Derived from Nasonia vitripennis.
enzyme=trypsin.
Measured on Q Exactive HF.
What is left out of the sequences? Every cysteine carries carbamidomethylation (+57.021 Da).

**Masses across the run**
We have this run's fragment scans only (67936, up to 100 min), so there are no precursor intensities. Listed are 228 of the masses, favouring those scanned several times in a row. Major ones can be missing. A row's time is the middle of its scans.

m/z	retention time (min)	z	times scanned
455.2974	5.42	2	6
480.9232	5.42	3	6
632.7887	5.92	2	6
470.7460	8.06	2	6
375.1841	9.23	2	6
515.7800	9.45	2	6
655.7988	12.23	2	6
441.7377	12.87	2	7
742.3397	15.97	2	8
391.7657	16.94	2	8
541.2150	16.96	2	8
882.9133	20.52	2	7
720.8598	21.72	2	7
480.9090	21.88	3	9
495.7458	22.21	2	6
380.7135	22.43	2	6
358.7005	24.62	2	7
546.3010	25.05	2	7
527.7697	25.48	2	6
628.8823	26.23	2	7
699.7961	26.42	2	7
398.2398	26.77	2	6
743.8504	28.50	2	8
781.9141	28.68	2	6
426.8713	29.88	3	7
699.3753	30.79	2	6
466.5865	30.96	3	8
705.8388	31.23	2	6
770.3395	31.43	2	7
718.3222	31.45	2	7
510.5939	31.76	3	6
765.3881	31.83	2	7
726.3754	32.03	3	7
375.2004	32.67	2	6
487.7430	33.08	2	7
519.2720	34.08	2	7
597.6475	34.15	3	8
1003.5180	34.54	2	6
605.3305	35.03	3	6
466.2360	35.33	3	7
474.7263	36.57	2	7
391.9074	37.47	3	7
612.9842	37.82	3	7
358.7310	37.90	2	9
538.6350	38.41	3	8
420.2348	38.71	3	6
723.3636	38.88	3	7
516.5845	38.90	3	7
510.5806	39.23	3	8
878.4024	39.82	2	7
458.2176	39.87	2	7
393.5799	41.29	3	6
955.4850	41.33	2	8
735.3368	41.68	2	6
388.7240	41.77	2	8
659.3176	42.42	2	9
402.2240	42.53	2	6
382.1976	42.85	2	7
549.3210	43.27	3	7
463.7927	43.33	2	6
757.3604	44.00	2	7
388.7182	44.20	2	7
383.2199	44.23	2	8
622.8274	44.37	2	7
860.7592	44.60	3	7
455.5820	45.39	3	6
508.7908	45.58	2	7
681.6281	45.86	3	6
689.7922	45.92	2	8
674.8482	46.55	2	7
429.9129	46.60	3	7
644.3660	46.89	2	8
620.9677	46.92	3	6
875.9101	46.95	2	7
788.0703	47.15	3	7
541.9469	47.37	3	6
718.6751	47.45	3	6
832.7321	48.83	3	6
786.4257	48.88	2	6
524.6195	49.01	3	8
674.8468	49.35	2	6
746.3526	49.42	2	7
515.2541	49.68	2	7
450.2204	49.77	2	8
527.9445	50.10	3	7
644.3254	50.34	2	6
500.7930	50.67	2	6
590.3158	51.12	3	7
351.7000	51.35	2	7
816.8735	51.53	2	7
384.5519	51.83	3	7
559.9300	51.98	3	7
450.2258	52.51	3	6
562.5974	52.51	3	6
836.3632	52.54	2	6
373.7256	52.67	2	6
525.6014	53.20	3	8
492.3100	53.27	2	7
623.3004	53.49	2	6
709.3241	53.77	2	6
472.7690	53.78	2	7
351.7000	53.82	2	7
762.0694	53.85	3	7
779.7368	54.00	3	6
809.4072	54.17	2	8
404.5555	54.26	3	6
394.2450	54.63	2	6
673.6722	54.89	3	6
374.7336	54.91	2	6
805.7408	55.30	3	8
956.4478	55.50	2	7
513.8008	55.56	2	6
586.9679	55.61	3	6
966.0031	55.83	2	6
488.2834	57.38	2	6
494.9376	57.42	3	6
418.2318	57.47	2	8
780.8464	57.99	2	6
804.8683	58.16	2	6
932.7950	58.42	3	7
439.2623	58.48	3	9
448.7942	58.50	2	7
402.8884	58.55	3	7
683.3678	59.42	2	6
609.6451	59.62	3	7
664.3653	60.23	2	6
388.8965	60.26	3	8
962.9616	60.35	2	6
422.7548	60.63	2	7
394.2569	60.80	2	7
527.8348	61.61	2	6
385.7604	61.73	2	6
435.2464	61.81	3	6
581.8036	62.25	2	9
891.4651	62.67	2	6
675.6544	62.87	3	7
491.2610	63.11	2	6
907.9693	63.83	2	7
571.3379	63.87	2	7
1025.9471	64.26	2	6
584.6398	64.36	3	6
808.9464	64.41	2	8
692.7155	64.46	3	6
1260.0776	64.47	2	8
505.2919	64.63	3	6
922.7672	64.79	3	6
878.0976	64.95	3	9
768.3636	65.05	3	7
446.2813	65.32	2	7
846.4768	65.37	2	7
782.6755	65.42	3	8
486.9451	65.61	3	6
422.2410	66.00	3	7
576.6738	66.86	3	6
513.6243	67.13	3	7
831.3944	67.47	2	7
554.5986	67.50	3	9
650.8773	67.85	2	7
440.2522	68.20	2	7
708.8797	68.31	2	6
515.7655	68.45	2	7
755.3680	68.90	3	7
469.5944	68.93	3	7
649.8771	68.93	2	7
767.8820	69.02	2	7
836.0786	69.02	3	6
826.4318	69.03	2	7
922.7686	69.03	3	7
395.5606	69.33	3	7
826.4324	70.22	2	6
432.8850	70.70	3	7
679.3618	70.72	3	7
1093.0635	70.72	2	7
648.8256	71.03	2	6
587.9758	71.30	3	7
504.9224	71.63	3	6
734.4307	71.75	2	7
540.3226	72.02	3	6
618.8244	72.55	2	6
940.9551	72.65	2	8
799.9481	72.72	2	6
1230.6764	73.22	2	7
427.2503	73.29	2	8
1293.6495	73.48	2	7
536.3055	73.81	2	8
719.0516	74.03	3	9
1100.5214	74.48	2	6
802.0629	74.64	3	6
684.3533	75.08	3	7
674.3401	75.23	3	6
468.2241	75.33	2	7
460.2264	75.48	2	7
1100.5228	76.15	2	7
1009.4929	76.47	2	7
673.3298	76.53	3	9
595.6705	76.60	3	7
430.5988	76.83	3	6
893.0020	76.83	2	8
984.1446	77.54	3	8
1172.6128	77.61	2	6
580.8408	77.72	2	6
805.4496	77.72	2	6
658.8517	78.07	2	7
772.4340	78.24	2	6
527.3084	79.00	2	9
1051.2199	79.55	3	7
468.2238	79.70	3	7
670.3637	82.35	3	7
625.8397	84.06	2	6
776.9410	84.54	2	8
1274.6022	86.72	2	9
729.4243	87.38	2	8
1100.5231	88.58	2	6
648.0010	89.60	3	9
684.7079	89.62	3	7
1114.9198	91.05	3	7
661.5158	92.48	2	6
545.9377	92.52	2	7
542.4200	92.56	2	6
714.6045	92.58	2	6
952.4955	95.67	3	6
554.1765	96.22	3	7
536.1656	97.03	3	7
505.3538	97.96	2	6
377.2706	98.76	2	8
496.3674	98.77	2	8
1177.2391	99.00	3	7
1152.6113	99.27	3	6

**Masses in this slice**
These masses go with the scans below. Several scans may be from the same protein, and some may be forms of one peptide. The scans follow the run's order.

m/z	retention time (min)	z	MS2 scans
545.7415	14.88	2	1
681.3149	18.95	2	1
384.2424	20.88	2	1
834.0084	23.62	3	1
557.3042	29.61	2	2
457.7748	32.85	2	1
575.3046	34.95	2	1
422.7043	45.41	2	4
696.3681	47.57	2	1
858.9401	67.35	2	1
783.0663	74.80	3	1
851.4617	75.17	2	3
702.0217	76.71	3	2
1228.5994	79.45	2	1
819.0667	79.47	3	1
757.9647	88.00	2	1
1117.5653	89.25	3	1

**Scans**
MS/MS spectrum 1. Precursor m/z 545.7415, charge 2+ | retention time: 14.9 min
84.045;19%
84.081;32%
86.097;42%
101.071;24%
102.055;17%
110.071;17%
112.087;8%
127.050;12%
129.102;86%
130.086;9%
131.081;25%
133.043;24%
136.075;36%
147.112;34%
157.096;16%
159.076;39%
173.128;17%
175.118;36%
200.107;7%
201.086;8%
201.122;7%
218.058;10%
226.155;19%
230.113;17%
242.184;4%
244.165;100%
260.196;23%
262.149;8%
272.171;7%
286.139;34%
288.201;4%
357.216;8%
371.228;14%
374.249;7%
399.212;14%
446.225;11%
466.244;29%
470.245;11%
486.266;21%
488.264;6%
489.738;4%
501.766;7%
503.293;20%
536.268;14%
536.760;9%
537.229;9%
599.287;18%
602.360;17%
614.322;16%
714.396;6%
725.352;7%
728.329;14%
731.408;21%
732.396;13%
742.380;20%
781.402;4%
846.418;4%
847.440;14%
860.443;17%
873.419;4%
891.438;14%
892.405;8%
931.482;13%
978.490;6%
Candidate: CGNNQCIPK
Chance of being right: 90%
Runners-up: -
From: Basement membrane-specific heparan sulfate proteoglycan core protein (A0A7M7T6Q4)
Annotated peaks:
- 84.045: imm. Q-NH3
- 84.081: imm. K-NH3
- 86.097: imm. L/I
- 101.071: imm. Q
- 129.102: y(1)-H2O
- 130.086: y(1)-NH3
- 133.043: a(1)
- 147.112: y(1)
- 218.058: b(2)
- 226.155: y(2)-H2O
- 244.165: y(2)
- 537.229: prec-NH3++
- 873.419: y(7)
Probable second peptide in the scan: RTVEQQYEEAHSR/3 at m/z 544.93, with y(1) 175.118, y(2) 262.149, y(3) 399.212, y(4) 470.245, b(4) 486.266, y(5) 599.287, b(5) 614.322, y(6) 728.329, b(6) 742.380

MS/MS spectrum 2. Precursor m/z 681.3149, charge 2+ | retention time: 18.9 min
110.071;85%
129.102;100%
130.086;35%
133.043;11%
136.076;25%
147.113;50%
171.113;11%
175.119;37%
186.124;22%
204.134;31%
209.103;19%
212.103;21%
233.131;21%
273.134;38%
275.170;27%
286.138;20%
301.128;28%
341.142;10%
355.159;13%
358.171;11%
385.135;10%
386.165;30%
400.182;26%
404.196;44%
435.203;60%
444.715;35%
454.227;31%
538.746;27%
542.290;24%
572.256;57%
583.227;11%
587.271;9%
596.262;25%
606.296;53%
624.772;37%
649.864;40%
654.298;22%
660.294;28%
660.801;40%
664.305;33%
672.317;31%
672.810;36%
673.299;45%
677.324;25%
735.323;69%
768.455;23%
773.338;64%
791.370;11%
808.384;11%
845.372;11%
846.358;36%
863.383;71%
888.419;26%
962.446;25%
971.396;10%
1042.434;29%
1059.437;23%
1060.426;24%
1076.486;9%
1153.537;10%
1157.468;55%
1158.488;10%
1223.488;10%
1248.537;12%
Candidate: IGDNVQYHCAGK
Chance of being right: 99%
Runners-up: -
From: Basement membrane-specific heparan sulfate proteoglycan core protein (A0A7M7T6Q4)
Annotated peaks:
- 110.071: imm. H
- 129.102: y(1)-H2O
- 130.086: y(1)-NH3
- 133.043: imm. C(cam)
- 136.076: imm. Y
- 147.113: y(1)
- 171.113: b(2)
- 186.124: y(2)-H2O
- 204.134: y(2)
- 273.134: int(YH-CO)
- 275.170: y(3)
- 286.138: b(3)
- 301.128: int(YH)
- 386.165: int(GDNV)
- 400.182: b(4)
- 435.203: y(4)
- 538.746: y(9)++
- 572.256: y(5)
- 596.262: y(10)++
- 624.772: y(11)++
- 672.317: prec-H2O++
- 672.810: prec-NH3++
- 735.323: y(6)
- 773.338: b(7)-NH3
- 846.358: y(7)-NH3
- 863.383: y(7)
- 962.446: y(8)
- 1076.486: y(9)
- 1158.488: b(10)
- 1248.537: y(11)
Probable second peptide in the scan: ADSVREDPGDDPNAPSM[Oxidation]GAK/3 at m/z 682.30, with y(7) 677.324, y(8) 791.370, y(9) 888.419, b(10) 1042.434, b(11) 1157.468

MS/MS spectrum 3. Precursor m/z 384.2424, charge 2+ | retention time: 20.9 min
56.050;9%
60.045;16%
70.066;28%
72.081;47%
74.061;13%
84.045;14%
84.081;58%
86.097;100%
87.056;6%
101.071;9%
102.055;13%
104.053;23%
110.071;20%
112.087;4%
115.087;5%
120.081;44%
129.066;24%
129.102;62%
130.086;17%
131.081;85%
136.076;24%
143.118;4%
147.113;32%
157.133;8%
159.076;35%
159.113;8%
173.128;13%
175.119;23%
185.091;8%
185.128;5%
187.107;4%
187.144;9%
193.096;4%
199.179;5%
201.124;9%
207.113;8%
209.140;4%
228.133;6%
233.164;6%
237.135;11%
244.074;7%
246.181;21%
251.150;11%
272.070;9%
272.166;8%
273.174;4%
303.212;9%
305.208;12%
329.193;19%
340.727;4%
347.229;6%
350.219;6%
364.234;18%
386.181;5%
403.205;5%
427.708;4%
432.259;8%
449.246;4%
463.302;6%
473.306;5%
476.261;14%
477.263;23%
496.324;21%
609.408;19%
Candidate: SALLHVK
Chance of being right: 99%
Runners-up: -
From: Basement membrane-specific heparan sulfate proteoglycan core protein (A0A7M7T6Q4)
Annotated peaks:
- 60.045: a(1)
- 72.081: imm. V
- 84.081: imm. K-NH3
- 86.097: imm. L/I
- 110.071: imm. H
- 129.102: y(1)-H2O
- 130.086: y(1)-NH3
- 131.081: a(2)
- 147.113: y(1)
- 157.133: int(AL-CO)
- 159.076: b(2)
- 185.128: int(AL)
- 209.140: int(HV-CO)
- 237.135: int(HV)
- 246.181: y(2)
- 251.150: int(LH)
- 305.208: y(5)++
- 340.727: y(6)++
- 350.219: int(LHV)
- 364.234: int(LLH)
- 463.302: int(LLHV)
- 496.324: y(4)
- 609.408: y(5)

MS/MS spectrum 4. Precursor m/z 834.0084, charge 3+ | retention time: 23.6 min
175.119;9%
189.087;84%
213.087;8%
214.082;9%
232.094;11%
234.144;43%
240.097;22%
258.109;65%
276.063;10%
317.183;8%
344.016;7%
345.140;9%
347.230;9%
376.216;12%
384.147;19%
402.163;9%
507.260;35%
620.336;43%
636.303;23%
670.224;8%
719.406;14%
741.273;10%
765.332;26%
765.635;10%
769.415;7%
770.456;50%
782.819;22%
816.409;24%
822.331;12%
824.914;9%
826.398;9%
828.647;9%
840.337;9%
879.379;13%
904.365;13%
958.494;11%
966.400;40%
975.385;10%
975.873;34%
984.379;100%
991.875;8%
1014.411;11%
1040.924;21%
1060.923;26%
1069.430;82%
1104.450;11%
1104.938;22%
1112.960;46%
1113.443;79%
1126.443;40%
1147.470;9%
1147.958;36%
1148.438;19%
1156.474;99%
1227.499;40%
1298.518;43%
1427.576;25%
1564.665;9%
Candidate: STSSGICNEHEATCSNEECISK
Chance of being right: 99%
Runners-up: -
From: Basement membrane-specific heparan sulfate proteoglycan core protein (A0A7M7T6Q4)
Annotated peaks:
- 189.087: b(2)
- 214.082: int(SSG-H2O)
- 232.094: int(SSG)
- 234.144: y(2)
- 258.109: b(3)-H2O
- 345.140: b(4)-H2O
- 347.230: y(3)
- 402.163: b(5)-H2O
- 507.260: y(4)
- 636.303: y(5)
- 765.332: y(6)
- 782.819: y(13)++
- 879.379: y(7)
- 904.365: y(15)++
- 975.385: y(16)-H2O++
- 975.873: y(16)-NH3++
- 984.379: y(16)++
- 1040.924: y(17)++
- 1060.923: y(18)-NH3++
- 1069.430: y(18)++
- 1104.450: y(19)-NH3++
- 1112.960: y(19)++
- 1126.443: y(9)
- 1147.470: y(20)-H2O++
- 1147.958: y(20)-NH3++
- 1156.474: y(20)++
- 1227.499: y(10)
- 1298.518: y(11)
- 1427.576: y(12)
- 1564.665: y(13)

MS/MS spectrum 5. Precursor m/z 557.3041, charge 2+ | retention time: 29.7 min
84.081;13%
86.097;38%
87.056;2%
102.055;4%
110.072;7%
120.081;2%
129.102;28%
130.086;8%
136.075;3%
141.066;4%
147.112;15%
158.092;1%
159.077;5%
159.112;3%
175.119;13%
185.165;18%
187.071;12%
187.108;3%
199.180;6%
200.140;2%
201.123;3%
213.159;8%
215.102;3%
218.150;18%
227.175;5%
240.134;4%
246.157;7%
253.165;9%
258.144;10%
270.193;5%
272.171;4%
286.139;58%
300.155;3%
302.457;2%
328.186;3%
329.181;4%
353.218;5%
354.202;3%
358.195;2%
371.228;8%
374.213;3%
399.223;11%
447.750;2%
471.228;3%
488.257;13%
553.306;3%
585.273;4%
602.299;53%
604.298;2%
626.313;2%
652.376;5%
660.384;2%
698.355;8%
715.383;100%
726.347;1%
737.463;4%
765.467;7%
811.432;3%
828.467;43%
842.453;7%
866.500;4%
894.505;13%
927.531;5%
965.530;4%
Candidate: ADVILNNQAR
Chance of being right: 99%
Runners-up: -
From: L-type lectin-like domain-containing protein (A0A7M7QLK1)
Annotated peaks:
- 86.097: imm. L/I
- 87.056: imm. N
- 158.092: y(1)-NH3
- 159.077: a(2)
- 175.119: y(1)
- 185.165: int(VI-CO)
- 187.071: b(2)
- 187.108: int(DV-CO)
- 199.180: int(IL-CO)
- 213.159: int(VI)
- 215.102: int(DV)
- 227.175: int(IL)
- 246.157: y(2)
- 258.144: a(3)
- 286.139: b(3)
- 328.186: int(DVI)
- 358.195: y(6)++
- 371.228: a(4)
- 374.213: y(3)
- 399.223: b(4)
- 471.228: y(4)-NH3
- 488.257: y(4)
- 585.273: y(5)-NH3
- 602.299: y(5)
- 698.355: y(6)-NH3
- 715.383: y(6)
- 828.467: y(7)
- 927.531: y(8)

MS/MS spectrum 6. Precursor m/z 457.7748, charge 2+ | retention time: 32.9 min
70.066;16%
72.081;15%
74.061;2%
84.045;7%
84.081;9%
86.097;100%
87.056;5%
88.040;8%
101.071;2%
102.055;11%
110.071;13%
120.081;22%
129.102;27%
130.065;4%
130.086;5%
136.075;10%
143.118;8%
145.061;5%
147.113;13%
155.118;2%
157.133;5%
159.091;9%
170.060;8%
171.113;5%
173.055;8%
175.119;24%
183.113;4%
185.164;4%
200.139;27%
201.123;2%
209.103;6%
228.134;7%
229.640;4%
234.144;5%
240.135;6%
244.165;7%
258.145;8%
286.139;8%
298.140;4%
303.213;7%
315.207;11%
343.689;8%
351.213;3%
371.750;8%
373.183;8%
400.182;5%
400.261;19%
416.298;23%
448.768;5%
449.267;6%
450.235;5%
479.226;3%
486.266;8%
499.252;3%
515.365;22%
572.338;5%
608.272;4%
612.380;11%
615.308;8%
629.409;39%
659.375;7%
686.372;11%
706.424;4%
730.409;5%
Candidate: DGLNVLKR
Chance of being right: 99%
Runners-up: -
From: L-type lectin-like domain-containing protein (A0A7M7QLK1)
Annotated peaks:
- 72.081: imm. V
- 84.081: imm. K-NH3
- 86.097: imm. L/I
- 87.056: imm. N
- 88.040: a(1)
- 143.118: int(GL-CO)
- 145.061: a(2)
- 171.113: int(GL)
- 173.055: b(2)
- 175.119: y(1)
- 200.139: int(LN-CO)
- 228.134: int(LN)
- 258.145: a(3)
- 286.139: b(3)
- 303.213: y(2)
- 315.207: y(5)++
- 371.750: y(6)++
- 400.182: b(4)
- 400.261: y(7)++
- 416.298: y(3)
- 448.768: prec-H2O++
- 499.252: b(5)
- 515.365: y(4)
- 612.380: y(5)-NH3
- 629.409: y(5)

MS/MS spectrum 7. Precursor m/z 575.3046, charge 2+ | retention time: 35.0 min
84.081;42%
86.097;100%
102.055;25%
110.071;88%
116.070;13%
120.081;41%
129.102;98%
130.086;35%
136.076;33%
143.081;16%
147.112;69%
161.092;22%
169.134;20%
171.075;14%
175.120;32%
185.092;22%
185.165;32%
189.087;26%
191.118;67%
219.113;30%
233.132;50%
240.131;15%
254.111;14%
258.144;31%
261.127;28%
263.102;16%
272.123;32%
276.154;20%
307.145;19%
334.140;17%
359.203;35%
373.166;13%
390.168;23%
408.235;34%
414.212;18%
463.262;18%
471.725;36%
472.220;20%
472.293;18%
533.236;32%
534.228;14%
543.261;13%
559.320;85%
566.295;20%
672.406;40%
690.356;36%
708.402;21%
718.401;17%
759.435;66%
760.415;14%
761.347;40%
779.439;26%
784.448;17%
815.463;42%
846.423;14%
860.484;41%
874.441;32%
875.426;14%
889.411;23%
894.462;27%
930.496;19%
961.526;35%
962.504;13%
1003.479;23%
Candidate: STTTSISISPR
Chance of being right: 90%
Runners-up: -
From: Basement membrane-specific heparan sulfate proteoglycan core protein (A0A7M7T6Q4)
Annotated peaks:
- 86.097: imm. L/I
- 161.092: a(2)
- 171.075: b(2)-H2O
- 175.120: y(1)
- 189.087: b(2)
- 272.123: b(3)-H2O
- 359.203: y(3)
- 472.293: y(4)
- 559.320: y(5)
- 672.406: y(6)
- 759.435: y(7)
- 860.484: y(8)
- 961.526: y(9)
Probable second peptide in the scan: FRDDGGLLEK/2 at m/z 575.30, with y(1) 147.112, y(2) 276.154, b(4) 534.228, y(8) 846.423, b(8) 874.441, b(9) 1003.479

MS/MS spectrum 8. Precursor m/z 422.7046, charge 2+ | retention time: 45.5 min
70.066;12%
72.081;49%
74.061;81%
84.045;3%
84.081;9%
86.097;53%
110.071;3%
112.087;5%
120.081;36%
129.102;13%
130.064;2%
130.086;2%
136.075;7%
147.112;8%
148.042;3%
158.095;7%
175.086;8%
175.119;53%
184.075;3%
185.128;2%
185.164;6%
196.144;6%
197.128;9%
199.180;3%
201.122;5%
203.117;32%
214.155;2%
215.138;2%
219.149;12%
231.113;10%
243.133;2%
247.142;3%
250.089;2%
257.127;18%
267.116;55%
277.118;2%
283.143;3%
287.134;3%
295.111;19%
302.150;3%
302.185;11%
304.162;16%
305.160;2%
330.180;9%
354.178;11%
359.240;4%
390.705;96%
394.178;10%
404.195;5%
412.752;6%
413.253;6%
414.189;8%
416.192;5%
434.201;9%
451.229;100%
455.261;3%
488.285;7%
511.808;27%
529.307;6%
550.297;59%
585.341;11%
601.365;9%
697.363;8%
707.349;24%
Candidate: not identified

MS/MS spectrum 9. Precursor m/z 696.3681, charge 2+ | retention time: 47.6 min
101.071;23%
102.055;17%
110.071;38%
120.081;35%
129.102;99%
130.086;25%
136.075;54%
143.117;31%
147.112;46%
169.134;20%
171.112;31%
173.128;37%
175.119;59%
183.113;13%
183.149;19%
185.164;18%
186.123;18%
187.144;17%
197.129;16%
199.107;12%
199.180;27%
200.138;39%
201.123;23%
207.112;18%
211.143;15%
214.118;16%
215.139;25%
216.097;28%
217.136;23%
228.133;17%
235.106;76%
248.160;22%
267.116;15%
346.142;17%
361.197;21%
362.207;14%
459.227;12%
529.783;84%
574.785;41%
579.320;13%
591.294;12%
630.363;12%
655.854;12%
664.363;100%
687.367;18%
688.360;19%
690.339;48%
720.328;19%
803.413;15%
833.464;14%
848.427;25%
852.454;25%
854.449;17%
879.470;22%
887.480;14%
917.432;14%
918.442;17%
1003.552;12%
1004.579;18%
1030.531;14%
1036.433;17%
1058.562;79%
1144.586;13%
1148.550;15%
Candidate: YAVPLKETEWR
Chance of being right: 99%
Runners-up: -
From: Basement membrane-specific heparan sulfate proteoglycan core protein (A0A7M7T6Q4)
Annotated peaks:
- 102.055: imm. E
- 136.075: imm. Y
- 175.119: y(1)
- 207.112: a(2)
- 235.106: b(2)
- 361.197: y(2)
- 529.783: y(8)++
- 579.320: y(9)++
- 591.294: y(4)
- 687.367: prec-H2O++
- 720.328: y(5)
- 848.427: y(6)
- 1058.562: y(8)

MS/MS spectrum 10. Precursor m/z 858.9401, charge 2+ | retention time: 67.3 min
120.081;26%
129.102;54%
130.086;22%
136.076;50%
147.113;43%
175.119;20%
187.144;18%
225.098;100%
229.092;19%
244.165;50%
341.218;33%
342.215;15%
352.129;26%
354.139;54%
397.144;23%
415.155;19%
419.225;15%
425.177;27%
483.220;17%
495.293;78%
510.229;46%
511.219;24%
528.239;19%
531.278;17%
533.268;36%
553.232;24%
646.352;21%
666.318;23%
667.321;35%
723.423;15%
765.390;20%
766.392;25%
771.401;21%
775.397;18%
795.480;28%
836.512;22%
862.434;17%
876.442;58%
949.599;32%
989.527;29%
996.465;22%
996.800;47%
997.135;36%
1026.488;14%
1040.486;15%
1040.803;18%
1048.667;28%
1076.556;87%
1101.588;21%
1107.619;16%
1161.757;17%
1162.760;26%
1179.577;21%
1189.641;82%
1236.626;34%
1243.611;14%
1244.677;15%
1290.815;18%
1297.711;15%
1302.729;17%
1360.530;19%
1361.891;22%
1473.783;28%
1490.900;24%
Candidate: ENGNILSITEINTGNK
Chance of being right: 99%
Runners-up: -
From: Basement membrane-specific heparan sulfate proteoglycan core protein (A0A7M7T6Q4)
Annotated peaks:
- 129.102: y(1)-H2O
- 130.086: y(1)-NH3
- 147.113: y(1)
- 341.218: int(NIL)
- 397.144: b(4)-H2O
- 415.155: b(4)
- 419.225: y(4)
- 510.229: b(5)-H2O
- 511.219: b(5)-NH3
- 528.239: b(5)
- 533.268: y(5)
- 646.352: y(6)
- 775.397: y(7)
- 876.442: y(8)
- 989.527: y(9)
- 1076.556: y(10)
- 1189.641: y(11)
- 1302.729: y(12)
- 1473.783: y(14)

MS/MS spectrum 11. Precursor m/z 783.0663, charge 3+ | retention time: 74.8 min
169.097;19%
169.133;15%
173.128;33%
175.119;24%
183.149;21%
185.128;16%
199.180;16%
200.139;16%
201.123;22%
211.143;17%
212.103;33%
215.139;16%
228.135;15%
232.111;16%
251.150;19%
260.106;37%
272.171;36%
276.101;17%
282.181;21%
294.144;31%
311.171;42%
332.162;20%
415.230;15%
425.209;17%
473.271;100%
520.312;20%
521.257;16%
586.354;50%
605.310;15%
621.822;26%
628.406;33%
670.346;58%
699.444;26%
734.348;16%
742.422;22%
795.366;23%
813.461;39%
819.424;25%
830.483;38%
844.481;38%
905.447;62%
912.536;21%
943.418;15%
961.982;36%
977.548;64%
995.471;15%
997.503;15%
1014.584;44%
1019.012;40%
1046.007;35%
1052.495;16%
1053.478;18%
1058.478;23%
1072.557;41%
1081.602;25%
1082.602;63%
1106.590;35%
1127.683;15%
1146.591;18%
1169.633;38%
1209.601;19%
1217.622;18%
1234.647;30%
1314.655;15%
Candidate: NPVNIGDSIDLHCVASGIVNPR
Chance of being right: 99%
Runners-up: -
From: Basement membrane-specific heparan sulfate proteoglycan core protein (A0A7M7T6Q4)
Annotated peaks:
- 175.119: y(1)
- 212.103: b(2)
- 272.171: y(2)
- 294.144: b(3)-NH3
- 311.171: b(3)
- 425.209: b(4)
- 605.310: y(11)++
- 742.422: y(7)
- 813.461: y(8)
- 819.424: y(15)++
- 905.447: y(17)++
- 961.982: y(18)++
- 1019.012: y(19)++
- 1072.557: y(10)

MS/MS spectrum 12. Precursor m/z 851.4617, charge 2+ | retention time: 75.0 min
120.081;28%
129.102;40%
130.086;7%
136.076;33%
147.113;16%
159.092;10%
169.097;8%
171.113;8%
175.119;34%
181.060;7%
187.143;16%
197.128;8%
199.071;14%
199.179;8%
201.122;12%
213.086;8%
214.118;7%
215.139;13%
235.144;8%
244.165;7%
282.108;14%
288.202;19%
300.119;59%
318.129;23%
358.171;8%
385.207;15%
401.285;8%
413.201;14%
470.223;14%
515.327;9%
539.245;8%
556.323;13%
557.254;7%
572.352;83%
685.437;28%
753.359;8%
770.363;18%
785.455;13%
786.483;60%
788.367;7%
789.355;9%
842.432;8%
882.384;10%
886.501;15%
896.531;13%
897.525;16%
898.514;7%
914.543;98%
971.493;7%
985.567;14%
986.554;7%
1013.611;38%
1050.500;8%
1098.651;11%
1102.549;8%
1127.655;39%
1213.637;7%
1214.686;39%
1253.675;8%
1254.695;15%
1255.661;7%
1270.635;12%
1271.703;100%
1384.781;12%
Candidate: ESTLGSNVQTIGNILR
Chance of being right: 99%
Runners-up: -
From: Basement membrane-specific heparan sulfate proteoglycan core protein (A0A7M7T6Q4)
Annotated peaks:
- 171.113: int(LG)
- 175.119: y(1)
- 187.143: int(TL-CO)
- 197.128: int(TL-H2O)
- 199.071: b(2)-H2O
- 214.118: int(NV)
- 215.139: int(TL)
- 288.202: y(2)
- 300.119: b(3)-H2O
- 318.129: b(3)
- 358.171: int(GSNV)
- 401.285: y(3)
- 413.201: b(4)-H2O
- 470.223: b(5)-H2O
- 515.327: y(4)
- 557.254: b(6)-H2O
- 572.352: y(5)
- 685.437: y(6)
- 770.363: b(8)-H2O
- 786.483: y(7)
- 788.367: b(8)
- 896.531: y(8)-H2O
- 897.525: y(8)-NH3
- 914.543: y(8)
- 1013.611: y(9)
- 1127.655: y(10)
- 1214.686: y(11)
- 1254.695: y(12)-NH3
- 1271.703: y(12)
- 1384.781: y(13)

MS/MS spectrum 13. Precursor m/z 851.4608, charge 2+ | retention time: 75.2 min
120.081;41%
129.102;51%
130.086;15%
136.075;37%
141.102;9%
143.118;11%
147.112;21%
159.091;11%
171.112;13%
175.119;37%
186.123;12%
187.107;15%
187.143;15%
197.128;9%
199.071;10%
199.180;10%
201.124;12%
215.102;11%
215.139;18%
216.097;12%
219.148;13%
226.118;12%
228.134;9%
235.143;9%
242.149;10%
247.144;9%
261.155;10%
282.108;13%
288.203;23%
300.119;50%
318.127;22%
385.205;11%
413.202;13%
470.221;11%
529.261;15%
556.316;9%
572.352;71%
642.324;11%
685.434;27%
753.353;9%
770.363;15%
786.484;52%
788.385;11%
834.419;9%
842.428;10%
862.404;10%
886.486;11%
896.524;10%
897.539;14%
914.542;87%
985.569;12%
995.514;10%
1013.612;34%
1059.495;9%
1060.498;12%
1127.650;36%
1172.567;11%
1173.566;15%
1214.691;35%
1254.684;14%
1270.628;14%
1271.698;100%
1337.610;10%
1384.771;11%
Same precursor as scan 12 and at about the same time. Recurring here: that scan's y(6), y(7), y(8), y(9), y(10), y(11), y(12) and y(13).
Candidate: ESTLGSNVQTIGNILR
Chance of being right: 99%
Runners-up: -
From: Basement membrane-specific heparan sulfate proteoglycan core protein (A0A7M7T6Q4)
Annotated peaks:
- 143.118: int(LG-CO)
- 171.112: int(LG)
- 175.119: y(1)
- 187.143: int(TL-CO)
- 197.128: int(TL-H2O)
- 199.071: b(2)-H2O
- 215.139: int(TL)
- 228.134: int(VQ)
- 288.203: y(2)
- 300.119: b(3)-H2O
- 318.127: b(3)
- 413.202: b(4)-H2O
- 470.221: b(5)-H2O
- 572.352: y(5)
- 685.434: y(6)
- 770.363: b(8)-H2O
- 786.484: y(7)
- 788.385: b(8)
- 896.524: y(8)-H2O
- 914.542: y(8)
- 1013.612: y(9)
- 1127.650: y(10)
- 1214.691: y(11)
- 1254.684: y(12)-NH3
- 1271.698: y(12)
- 1384.771: y(13)

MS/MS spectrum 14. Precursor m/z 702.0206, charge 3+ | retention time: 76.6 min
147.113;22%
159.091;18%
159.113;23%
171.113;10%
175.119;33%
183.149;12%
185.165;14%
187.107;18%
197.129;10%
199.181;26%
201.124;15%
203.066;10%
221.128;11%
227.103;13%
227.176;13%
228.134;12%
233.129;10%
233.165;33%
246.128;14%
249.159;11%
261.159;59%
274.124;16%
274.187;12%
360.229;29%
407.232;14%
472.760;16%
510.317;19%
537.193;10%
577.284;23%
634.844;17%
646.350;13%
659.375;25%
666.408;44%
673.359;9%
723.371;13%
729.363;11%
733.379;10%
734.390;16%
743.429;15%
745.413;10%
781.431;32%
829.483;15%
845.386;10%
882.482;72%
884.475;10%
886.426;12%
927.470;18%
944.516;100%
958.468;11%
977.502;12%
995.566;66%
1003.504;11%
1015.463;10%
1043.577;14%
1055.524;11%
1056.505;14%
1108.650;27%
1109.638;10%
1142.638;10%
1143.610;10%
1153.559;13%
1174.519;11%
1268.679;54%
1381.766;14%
Candidate: VSDSGNYICILTDGVHVVR
Chance of being right: 99%
Runners-up: -
From: Basement membrane-specific heparan sulfate proteoglycan core protein (A0A7M7T6Q4)
Annotated peaks:
- 159.113: a(2)
- 175.119: y(1)
- 187.107: b(2)
- 274.187: y(2)
- 510.317: y(4)
- 634.844: y(11)++
- 666.408: y(6)
- 781.431: y(7)
- 882.482: y(8)
- 995.566: y(9)
- 1108.650: y(10)
- 1268.679: y(11)
- 1381.766: y(12)

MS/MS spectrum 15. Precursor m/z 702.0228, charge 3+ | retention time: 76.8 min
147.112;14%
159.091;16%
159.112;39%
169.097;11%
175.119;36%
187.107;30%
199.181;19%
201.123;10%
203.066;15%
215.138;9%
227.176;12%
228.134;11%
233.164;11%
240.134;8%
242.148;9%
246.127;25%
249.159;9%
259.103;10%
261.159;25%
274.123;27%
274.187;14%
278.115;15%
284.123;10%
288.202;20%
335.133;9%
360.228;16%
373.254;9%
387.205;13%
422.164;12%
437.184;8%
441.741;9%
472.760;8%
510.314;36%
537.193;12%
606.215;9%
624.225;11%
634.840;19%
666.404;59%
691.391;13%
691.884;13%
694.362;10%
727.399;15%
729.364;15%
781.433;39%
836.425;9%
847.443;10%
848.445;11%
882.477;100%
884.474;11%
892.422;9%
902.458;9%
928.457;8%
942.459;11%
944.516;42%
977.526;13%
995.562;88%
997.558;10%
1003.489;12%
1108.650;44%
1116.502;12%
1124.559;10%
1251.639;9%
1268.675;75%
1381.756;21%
The same precursor as scan 14 and at about the same time. Recurring here: scan 14's y(6), y(7), y(8), y(9), y(10), y(11), y(11)++ and y(12).
Candidate: VSDSGNYICILTDGVHVVR
Chance of being right: 99%
Runners-up: -
From: Basement membrane-specific heparan sulfate proteoglycan core protein (A0A7M7T6Q4)
Annotated peaks:
- 159.112: a(2)
- 169.097: b(2)-H2O
- 175.119: y(1)
- 187.107: b(2)
- 199.181: int(IL-CO)
- 203.066: int(SD)
- 215.138: int(LT)
- 227.176: int(IL)
- 246.127: int(IC-CO)
- 259.103: int(SGN)
- 274.123: int(IC)
- 274.187: y(2)
- 278.115: int(NY)
- 284.123: b(3)-H2O
- 335.133: int(GNY)
- 373.254: y(3)
- 387.205: int(ICI)
- 422.164: int(SGNY)
- 437.184: int(YIC)
- 441.741: y(8)++
- 510.314: y(4)
- 634.840: y(11)++
- 666.404: y(6)
- 781.433: y(7)
- 882.477: y(8)
- 995.562: y(9)
- 1108.650: y(10)
- 1251.639: y(11)-NH3
- 1268.675: y(11)
- 1381.756: y(12)

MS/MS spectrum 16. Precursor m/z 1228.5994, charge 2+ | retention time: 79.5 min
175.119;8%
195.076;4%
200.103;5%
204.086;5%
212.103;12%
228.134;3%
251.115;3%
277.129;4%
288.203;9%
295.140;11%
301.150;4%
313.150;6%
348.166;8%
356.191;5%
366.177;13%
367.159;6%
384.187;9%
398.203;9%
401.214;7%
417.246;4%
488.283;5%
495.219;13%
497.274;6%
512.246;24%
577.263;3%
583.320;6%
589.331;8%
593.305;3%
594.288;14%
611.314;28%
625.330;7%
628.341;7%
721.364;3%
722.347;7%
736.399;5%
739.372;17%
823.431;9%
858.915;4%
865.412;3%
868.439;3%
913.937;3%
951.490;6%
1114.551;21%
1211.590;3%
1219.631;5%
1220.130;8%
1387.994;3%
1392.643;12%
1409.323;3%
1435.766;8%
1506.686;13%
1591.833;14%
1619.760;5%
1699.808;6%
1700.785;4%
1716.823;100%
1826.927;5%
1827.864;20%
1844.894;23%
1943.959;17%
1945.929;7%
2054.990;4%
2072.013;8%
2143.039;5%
Candidate: NPTAQVQPLNYDYQSFTAEIR at M+1
Chance of being right: 99%
Runners-up: -
From: L-type lectin-like domain-containing protein (A0A7M7QLK1)
Annotated peaks:
- 175.119: y(1)
- 195.076: b(2)-NH3
- 200.103: int(AQ)
- 212.103: b(2)
- 228.134: int(QV)
- 288.203: y(2)
- 295.140: b(3)-H2O
- 301.150: int(TAQ)
- 313.150: b(3)
- 356.191: a(4)
- 366.177: b(4)-H2O
- 367.159: b(4)-NH3
- 384.187: b(4)
- 398.203: int(PTAQ)
- 417.246: y(3)
- 488.283: y(4)
- 495.219: b(5)-NH3
- 497.274: int(PTAQV)
- 512.246: b(5)
- 583.320: a(6)
- 589.331: y(5)
- 593.305: b(6)-H2O
- 594.288: b(6)-NH3
- 611.314: b(6)
- 625.330: int(PTAQVQ)
- 721.364: b(7)-H2O
- 722.347: b(7)-NH3
- 736.399: y(6)
- 739.372: b(7)
- 823.431: y(7)
- 858.915: y(14)++
- 913.937: y(15)-H2O++
- 951.490: y(8)
- 1114.551: y(9)
- 1392.643: y(11)
- 1506.686: y(12)
- 1619.760: y(13)
- 1699.808: y(14)-NH3
- 1716.823: y(14)
- 1827.864: y(15)-NH3
- 1844.894: y(15)
- 1943.959: y(16)
- 2054.990: y(17)-NH3
- 2072.013: y(17)
- 2143.039: y(18)

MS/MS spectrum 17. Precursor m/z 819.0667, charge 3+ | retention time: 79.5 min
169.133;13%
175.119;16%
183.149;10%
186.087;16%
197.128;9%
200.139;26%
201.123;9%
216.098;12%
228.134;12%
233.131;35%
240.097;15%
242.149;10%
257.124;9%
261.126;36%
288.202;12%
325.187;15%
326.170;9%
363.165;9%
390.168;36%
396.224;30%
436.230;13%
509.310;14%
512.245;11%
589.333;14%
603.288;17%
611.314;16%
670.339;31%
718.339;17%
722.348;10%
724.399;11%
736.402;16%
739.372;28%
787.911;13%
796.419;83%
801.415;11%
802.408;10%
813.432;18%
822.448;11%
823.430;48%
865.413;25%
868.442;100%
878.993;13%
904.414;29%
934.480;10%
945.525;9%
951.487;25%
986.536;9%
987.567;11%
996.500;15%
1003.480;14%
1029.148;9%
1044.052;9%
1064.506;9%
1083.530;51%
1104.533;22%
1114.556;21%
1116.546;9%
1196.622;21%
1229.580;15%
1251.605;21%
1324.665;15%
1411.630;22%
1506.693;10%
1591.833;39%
Candidate: NPTAQVQPLNYDYQSFTAEIR
Chance of being right: 98%
Runners-up: -
From: L-type lectin-like domain-containing protein (A0A7M7QLK1)
Annotated peaks:
- 175.119: y(1)
- 288.202: y(2)
- 512.245: b(5)
- 589.333: y(5)
- 611.314: b(6)
- 722.348: b(7)-NH3
- 736.402: y(6)
- 739.372: b(7)
- 823.430: y(7)
- 951.487: y(8)
- 1114.556: y(9)
- 1229.580: y(10)
- 1506.693: y(12)
Probable second peptide in the scan: M[Oxidation]LEFTNIPGLQISQPTPHGFGR/3 at m/z 819.42, with b(2) 261.126, b(3) 390.168, y(4) 436.230, y(6) 670.339, b(7) 865.413, y(8) 868.442, y(9) 996.500, y(10) 1083.530, y(11) 1196.622, y(12) 1324.665, y(15) 1591.833

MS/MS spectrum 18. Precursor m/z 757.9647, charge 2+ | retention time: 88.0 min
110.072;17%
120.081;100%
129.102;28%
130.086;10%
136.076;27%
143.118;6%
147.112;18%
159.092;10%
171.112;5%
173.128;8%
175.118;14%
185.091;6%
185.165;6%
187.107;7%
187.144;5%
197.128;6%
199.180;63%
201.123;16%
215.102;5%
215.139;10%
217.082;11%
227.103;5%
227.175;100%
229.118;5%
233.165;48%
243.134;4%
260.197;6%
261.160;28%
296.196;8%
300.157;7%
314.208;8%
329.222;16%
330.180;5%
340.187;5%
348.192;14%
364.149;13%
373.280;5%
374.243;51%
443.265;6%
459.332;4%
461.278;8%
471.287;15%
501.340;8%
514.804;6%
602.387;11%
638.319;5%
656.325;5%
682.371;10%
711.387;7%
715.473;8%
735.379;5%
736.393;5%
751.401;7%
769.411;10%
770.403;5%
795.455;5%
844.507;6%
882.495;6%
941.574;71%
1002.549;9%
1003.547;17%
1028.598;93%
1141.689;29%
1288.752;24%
Candidate: LLFISPELTQLLK
Chance of being right: 99%
Runners-up: -
From: Ubiquitin-like protease family profile domain-containing protein (100121679, A0A7M7IV45)
Annotated peaks:
- 120.081: imm. F
- 129.102: y(1)-H2O
- 130.086: y(1)-NH3
- 147.112: y(1)
- 173.128: int(IS-CO)
- 185.091: int(SP)
- 187.144: int(LT-CO)
- 197.128: int(LT-H2O)
- 199.180: a(2)
- 201.123: int(IS)
- 215.139: int(LT)
- 227.103: int(PE)
- 227.175: b(2)
- 233.165: int(LF-CO)
- 243.134: int(EL)
- 260.197: y(2)
- 261.160: int(LF)
- 330.180: int(FIS-H2O)
- 340.187: int(PEL)
- 348.192: int(FIS)
- 373.280: y(3)
- 374.243: b(3)
- 461.278: int(LFIS)
- 471.287: y(8)++
- 501.340: y(4)
- 514.804: y(9)++
- 602.387: y(5)
- 715.473: y(6)
- 844.507: y(7)
- 941.574: y(8)
- 1028.598: y(9)
- 1141.689: y(10)
- 1288.752: y(11)

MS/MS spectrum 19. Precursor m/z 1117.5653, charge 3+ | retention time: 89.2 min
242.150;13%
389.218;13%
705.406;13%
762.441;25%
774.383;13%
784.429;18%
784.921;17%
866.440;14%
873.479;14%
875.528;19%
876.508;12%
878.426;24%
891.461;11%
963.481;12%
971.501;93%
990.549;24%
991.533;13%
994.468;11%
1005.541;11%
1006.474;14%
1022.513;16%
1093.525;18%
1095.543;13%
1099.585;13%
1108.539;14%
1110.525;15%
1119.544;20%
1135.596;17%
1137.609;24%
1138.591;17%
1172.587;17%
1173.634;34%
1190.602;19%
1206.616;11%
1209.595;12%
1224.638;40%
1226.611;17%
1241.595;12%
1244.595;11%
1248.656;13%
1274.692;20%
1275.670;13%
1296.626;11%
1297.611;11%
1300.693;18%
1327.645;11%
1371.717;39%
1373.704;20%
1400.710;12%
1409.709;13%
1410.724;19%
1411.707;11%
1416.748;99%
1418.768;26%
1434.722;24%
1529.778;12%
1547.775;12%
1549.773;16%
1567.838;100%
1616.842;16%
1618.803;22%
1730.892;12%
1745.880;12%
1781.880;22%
Candidate: TKETGDFVQLALEDAYPVFSFDLGSGTTVIK at M+2
Chance of being right: 90%
Runners-up: -
From: Basement membrane-specific heparan sulfate proteoglycan core protein (A0A7M7T6Q4)
Annotated peaks:
- 242.150: int(QL)
- 705.406: y(7)
- 762.441: y(8)
- 774.383: b(14)++
- 784.429: y(15)++
- 875.528: y(9)
- 878.426: b(8)
- 990.549: y(10)
- 1006.474: b(9)
- 1137.609: y(11)
- 1172.587: b(11)-H2O
- 1190.602: b(11)
- 1206.616: y(12)-H2O
- 1224.638: y(12)
- 1371.717: y(13)
- 1416.748: y(26)++
- 1529.778: b(14)-H2O
- 1547.775: b(14)
- 1567.838: y(15)
- 1618.803: b(15)
- 1730.892: y(16)
- 1781.880: b(16)

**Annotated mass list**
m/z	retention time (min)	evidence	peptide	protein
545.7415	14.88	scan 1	CGNNQCIPK	Basement membrane-specific heparan sulfate proteoglycan core protein (A0A7M7T6Q4)
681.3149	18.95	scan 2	IGDNVQYHCAGK	Basement membrane-specific heparan sulfate proteoglycan core protein (A0A7M7T6Q4)
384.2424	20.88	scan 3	SALLHVK	Basement membrane-specific heparan sulfate proteoglycan core protein (A0A7M7T6Q4)
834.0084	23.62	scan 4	STSSGICNEHEATCSNEECISK	Basement membrane-specific heparan sulfate proteoglycan core protein (A0A7M7T6Q4)
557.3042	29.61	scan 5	ADVILNNQAR	L-type lectin-like domain-containing protein (A0A7M7QLK1)
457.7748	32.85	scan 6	DGLNVLKR	L-type lectin-like domain-containing protein (A0A7M7QLK1)
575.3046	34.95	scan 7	STTTSISISPR	Basement membrane-specific heparan sulfate proteoglycan core protein (A0A7M7T6Q4)
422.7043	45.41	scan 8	not assigned	-
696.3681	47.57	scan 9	YAVPLKETEWR	Basement membrane-specific heparan sulfate proteoglycan core protein (A0A7M7T6Q4)
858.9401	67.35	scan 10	ENGNILSITEINTGNK	Basement membrane-specific heparan sulfate proteoglycan core protein (A0A7M7T6Q4)
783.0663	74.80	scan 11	NPVNIGDSIDLHCVASGIVNPR	Basement membrane-specific heparan sulfate proteoglycan core protein (A0A7M7T6Q4)
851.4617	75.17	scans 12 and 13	ESTLGSNVQTIGNILR	Basement membrane-specific heparan sulfate proteoglycan core protein (A0A7M7T6Q4)
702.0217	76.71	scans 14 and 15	VSDSGNYICILTDGVHVVR	Basement membrane-specific heparan sulfate proteoglycan core protein (A0A7M7T6Q4)
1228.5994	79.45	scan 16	NPTAQVQPLNYDYQSFTAEIR at M+1	L-type lectin-like domain-containing protein (A0A7M7QLK1)
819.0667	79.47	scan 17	NPTAQVQPLNYDYQSFTAEIR	L-type lectin-like domain-containing protein (A0A7M7QLK1)
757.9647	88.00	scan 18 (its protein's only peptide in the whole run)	LLFISPELTQLLK	Ubiquitin-like protease family profile domain-containing protein (A0A7M7IV45) (rests on one peptide)
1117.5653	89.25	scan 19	TKETGDFVQLALEDAYPVFSFDLGSGTTVIK at M+2	Basement membrane-specific heparan sulfate proteoglycan core protein (A0A7M7T6Q4)

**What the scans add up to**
- Scans 1, 2, 3, 4, 7, 9, 10, 11, 12, 13, 14, 15 and 19: 11 peptides of Basement membrane-specific heparan sulfate proteoglycan core protein (A0A7M7T6Q4). These scans cover residues 739-760, 834-842, 1825-1835, 2006-2017, 2055-2073, 2175-2181, 2269-2279, 2320-2335, 2777-2798, 2815-2830 and 2991-3021 of its 3224 residues.
- Scans 5, 6, 16 and 17: 3 peptides of L-type lectin-like domain-containing protein (A0A7M7QLK1). These scans cover residues 412-450 of its 505 residues.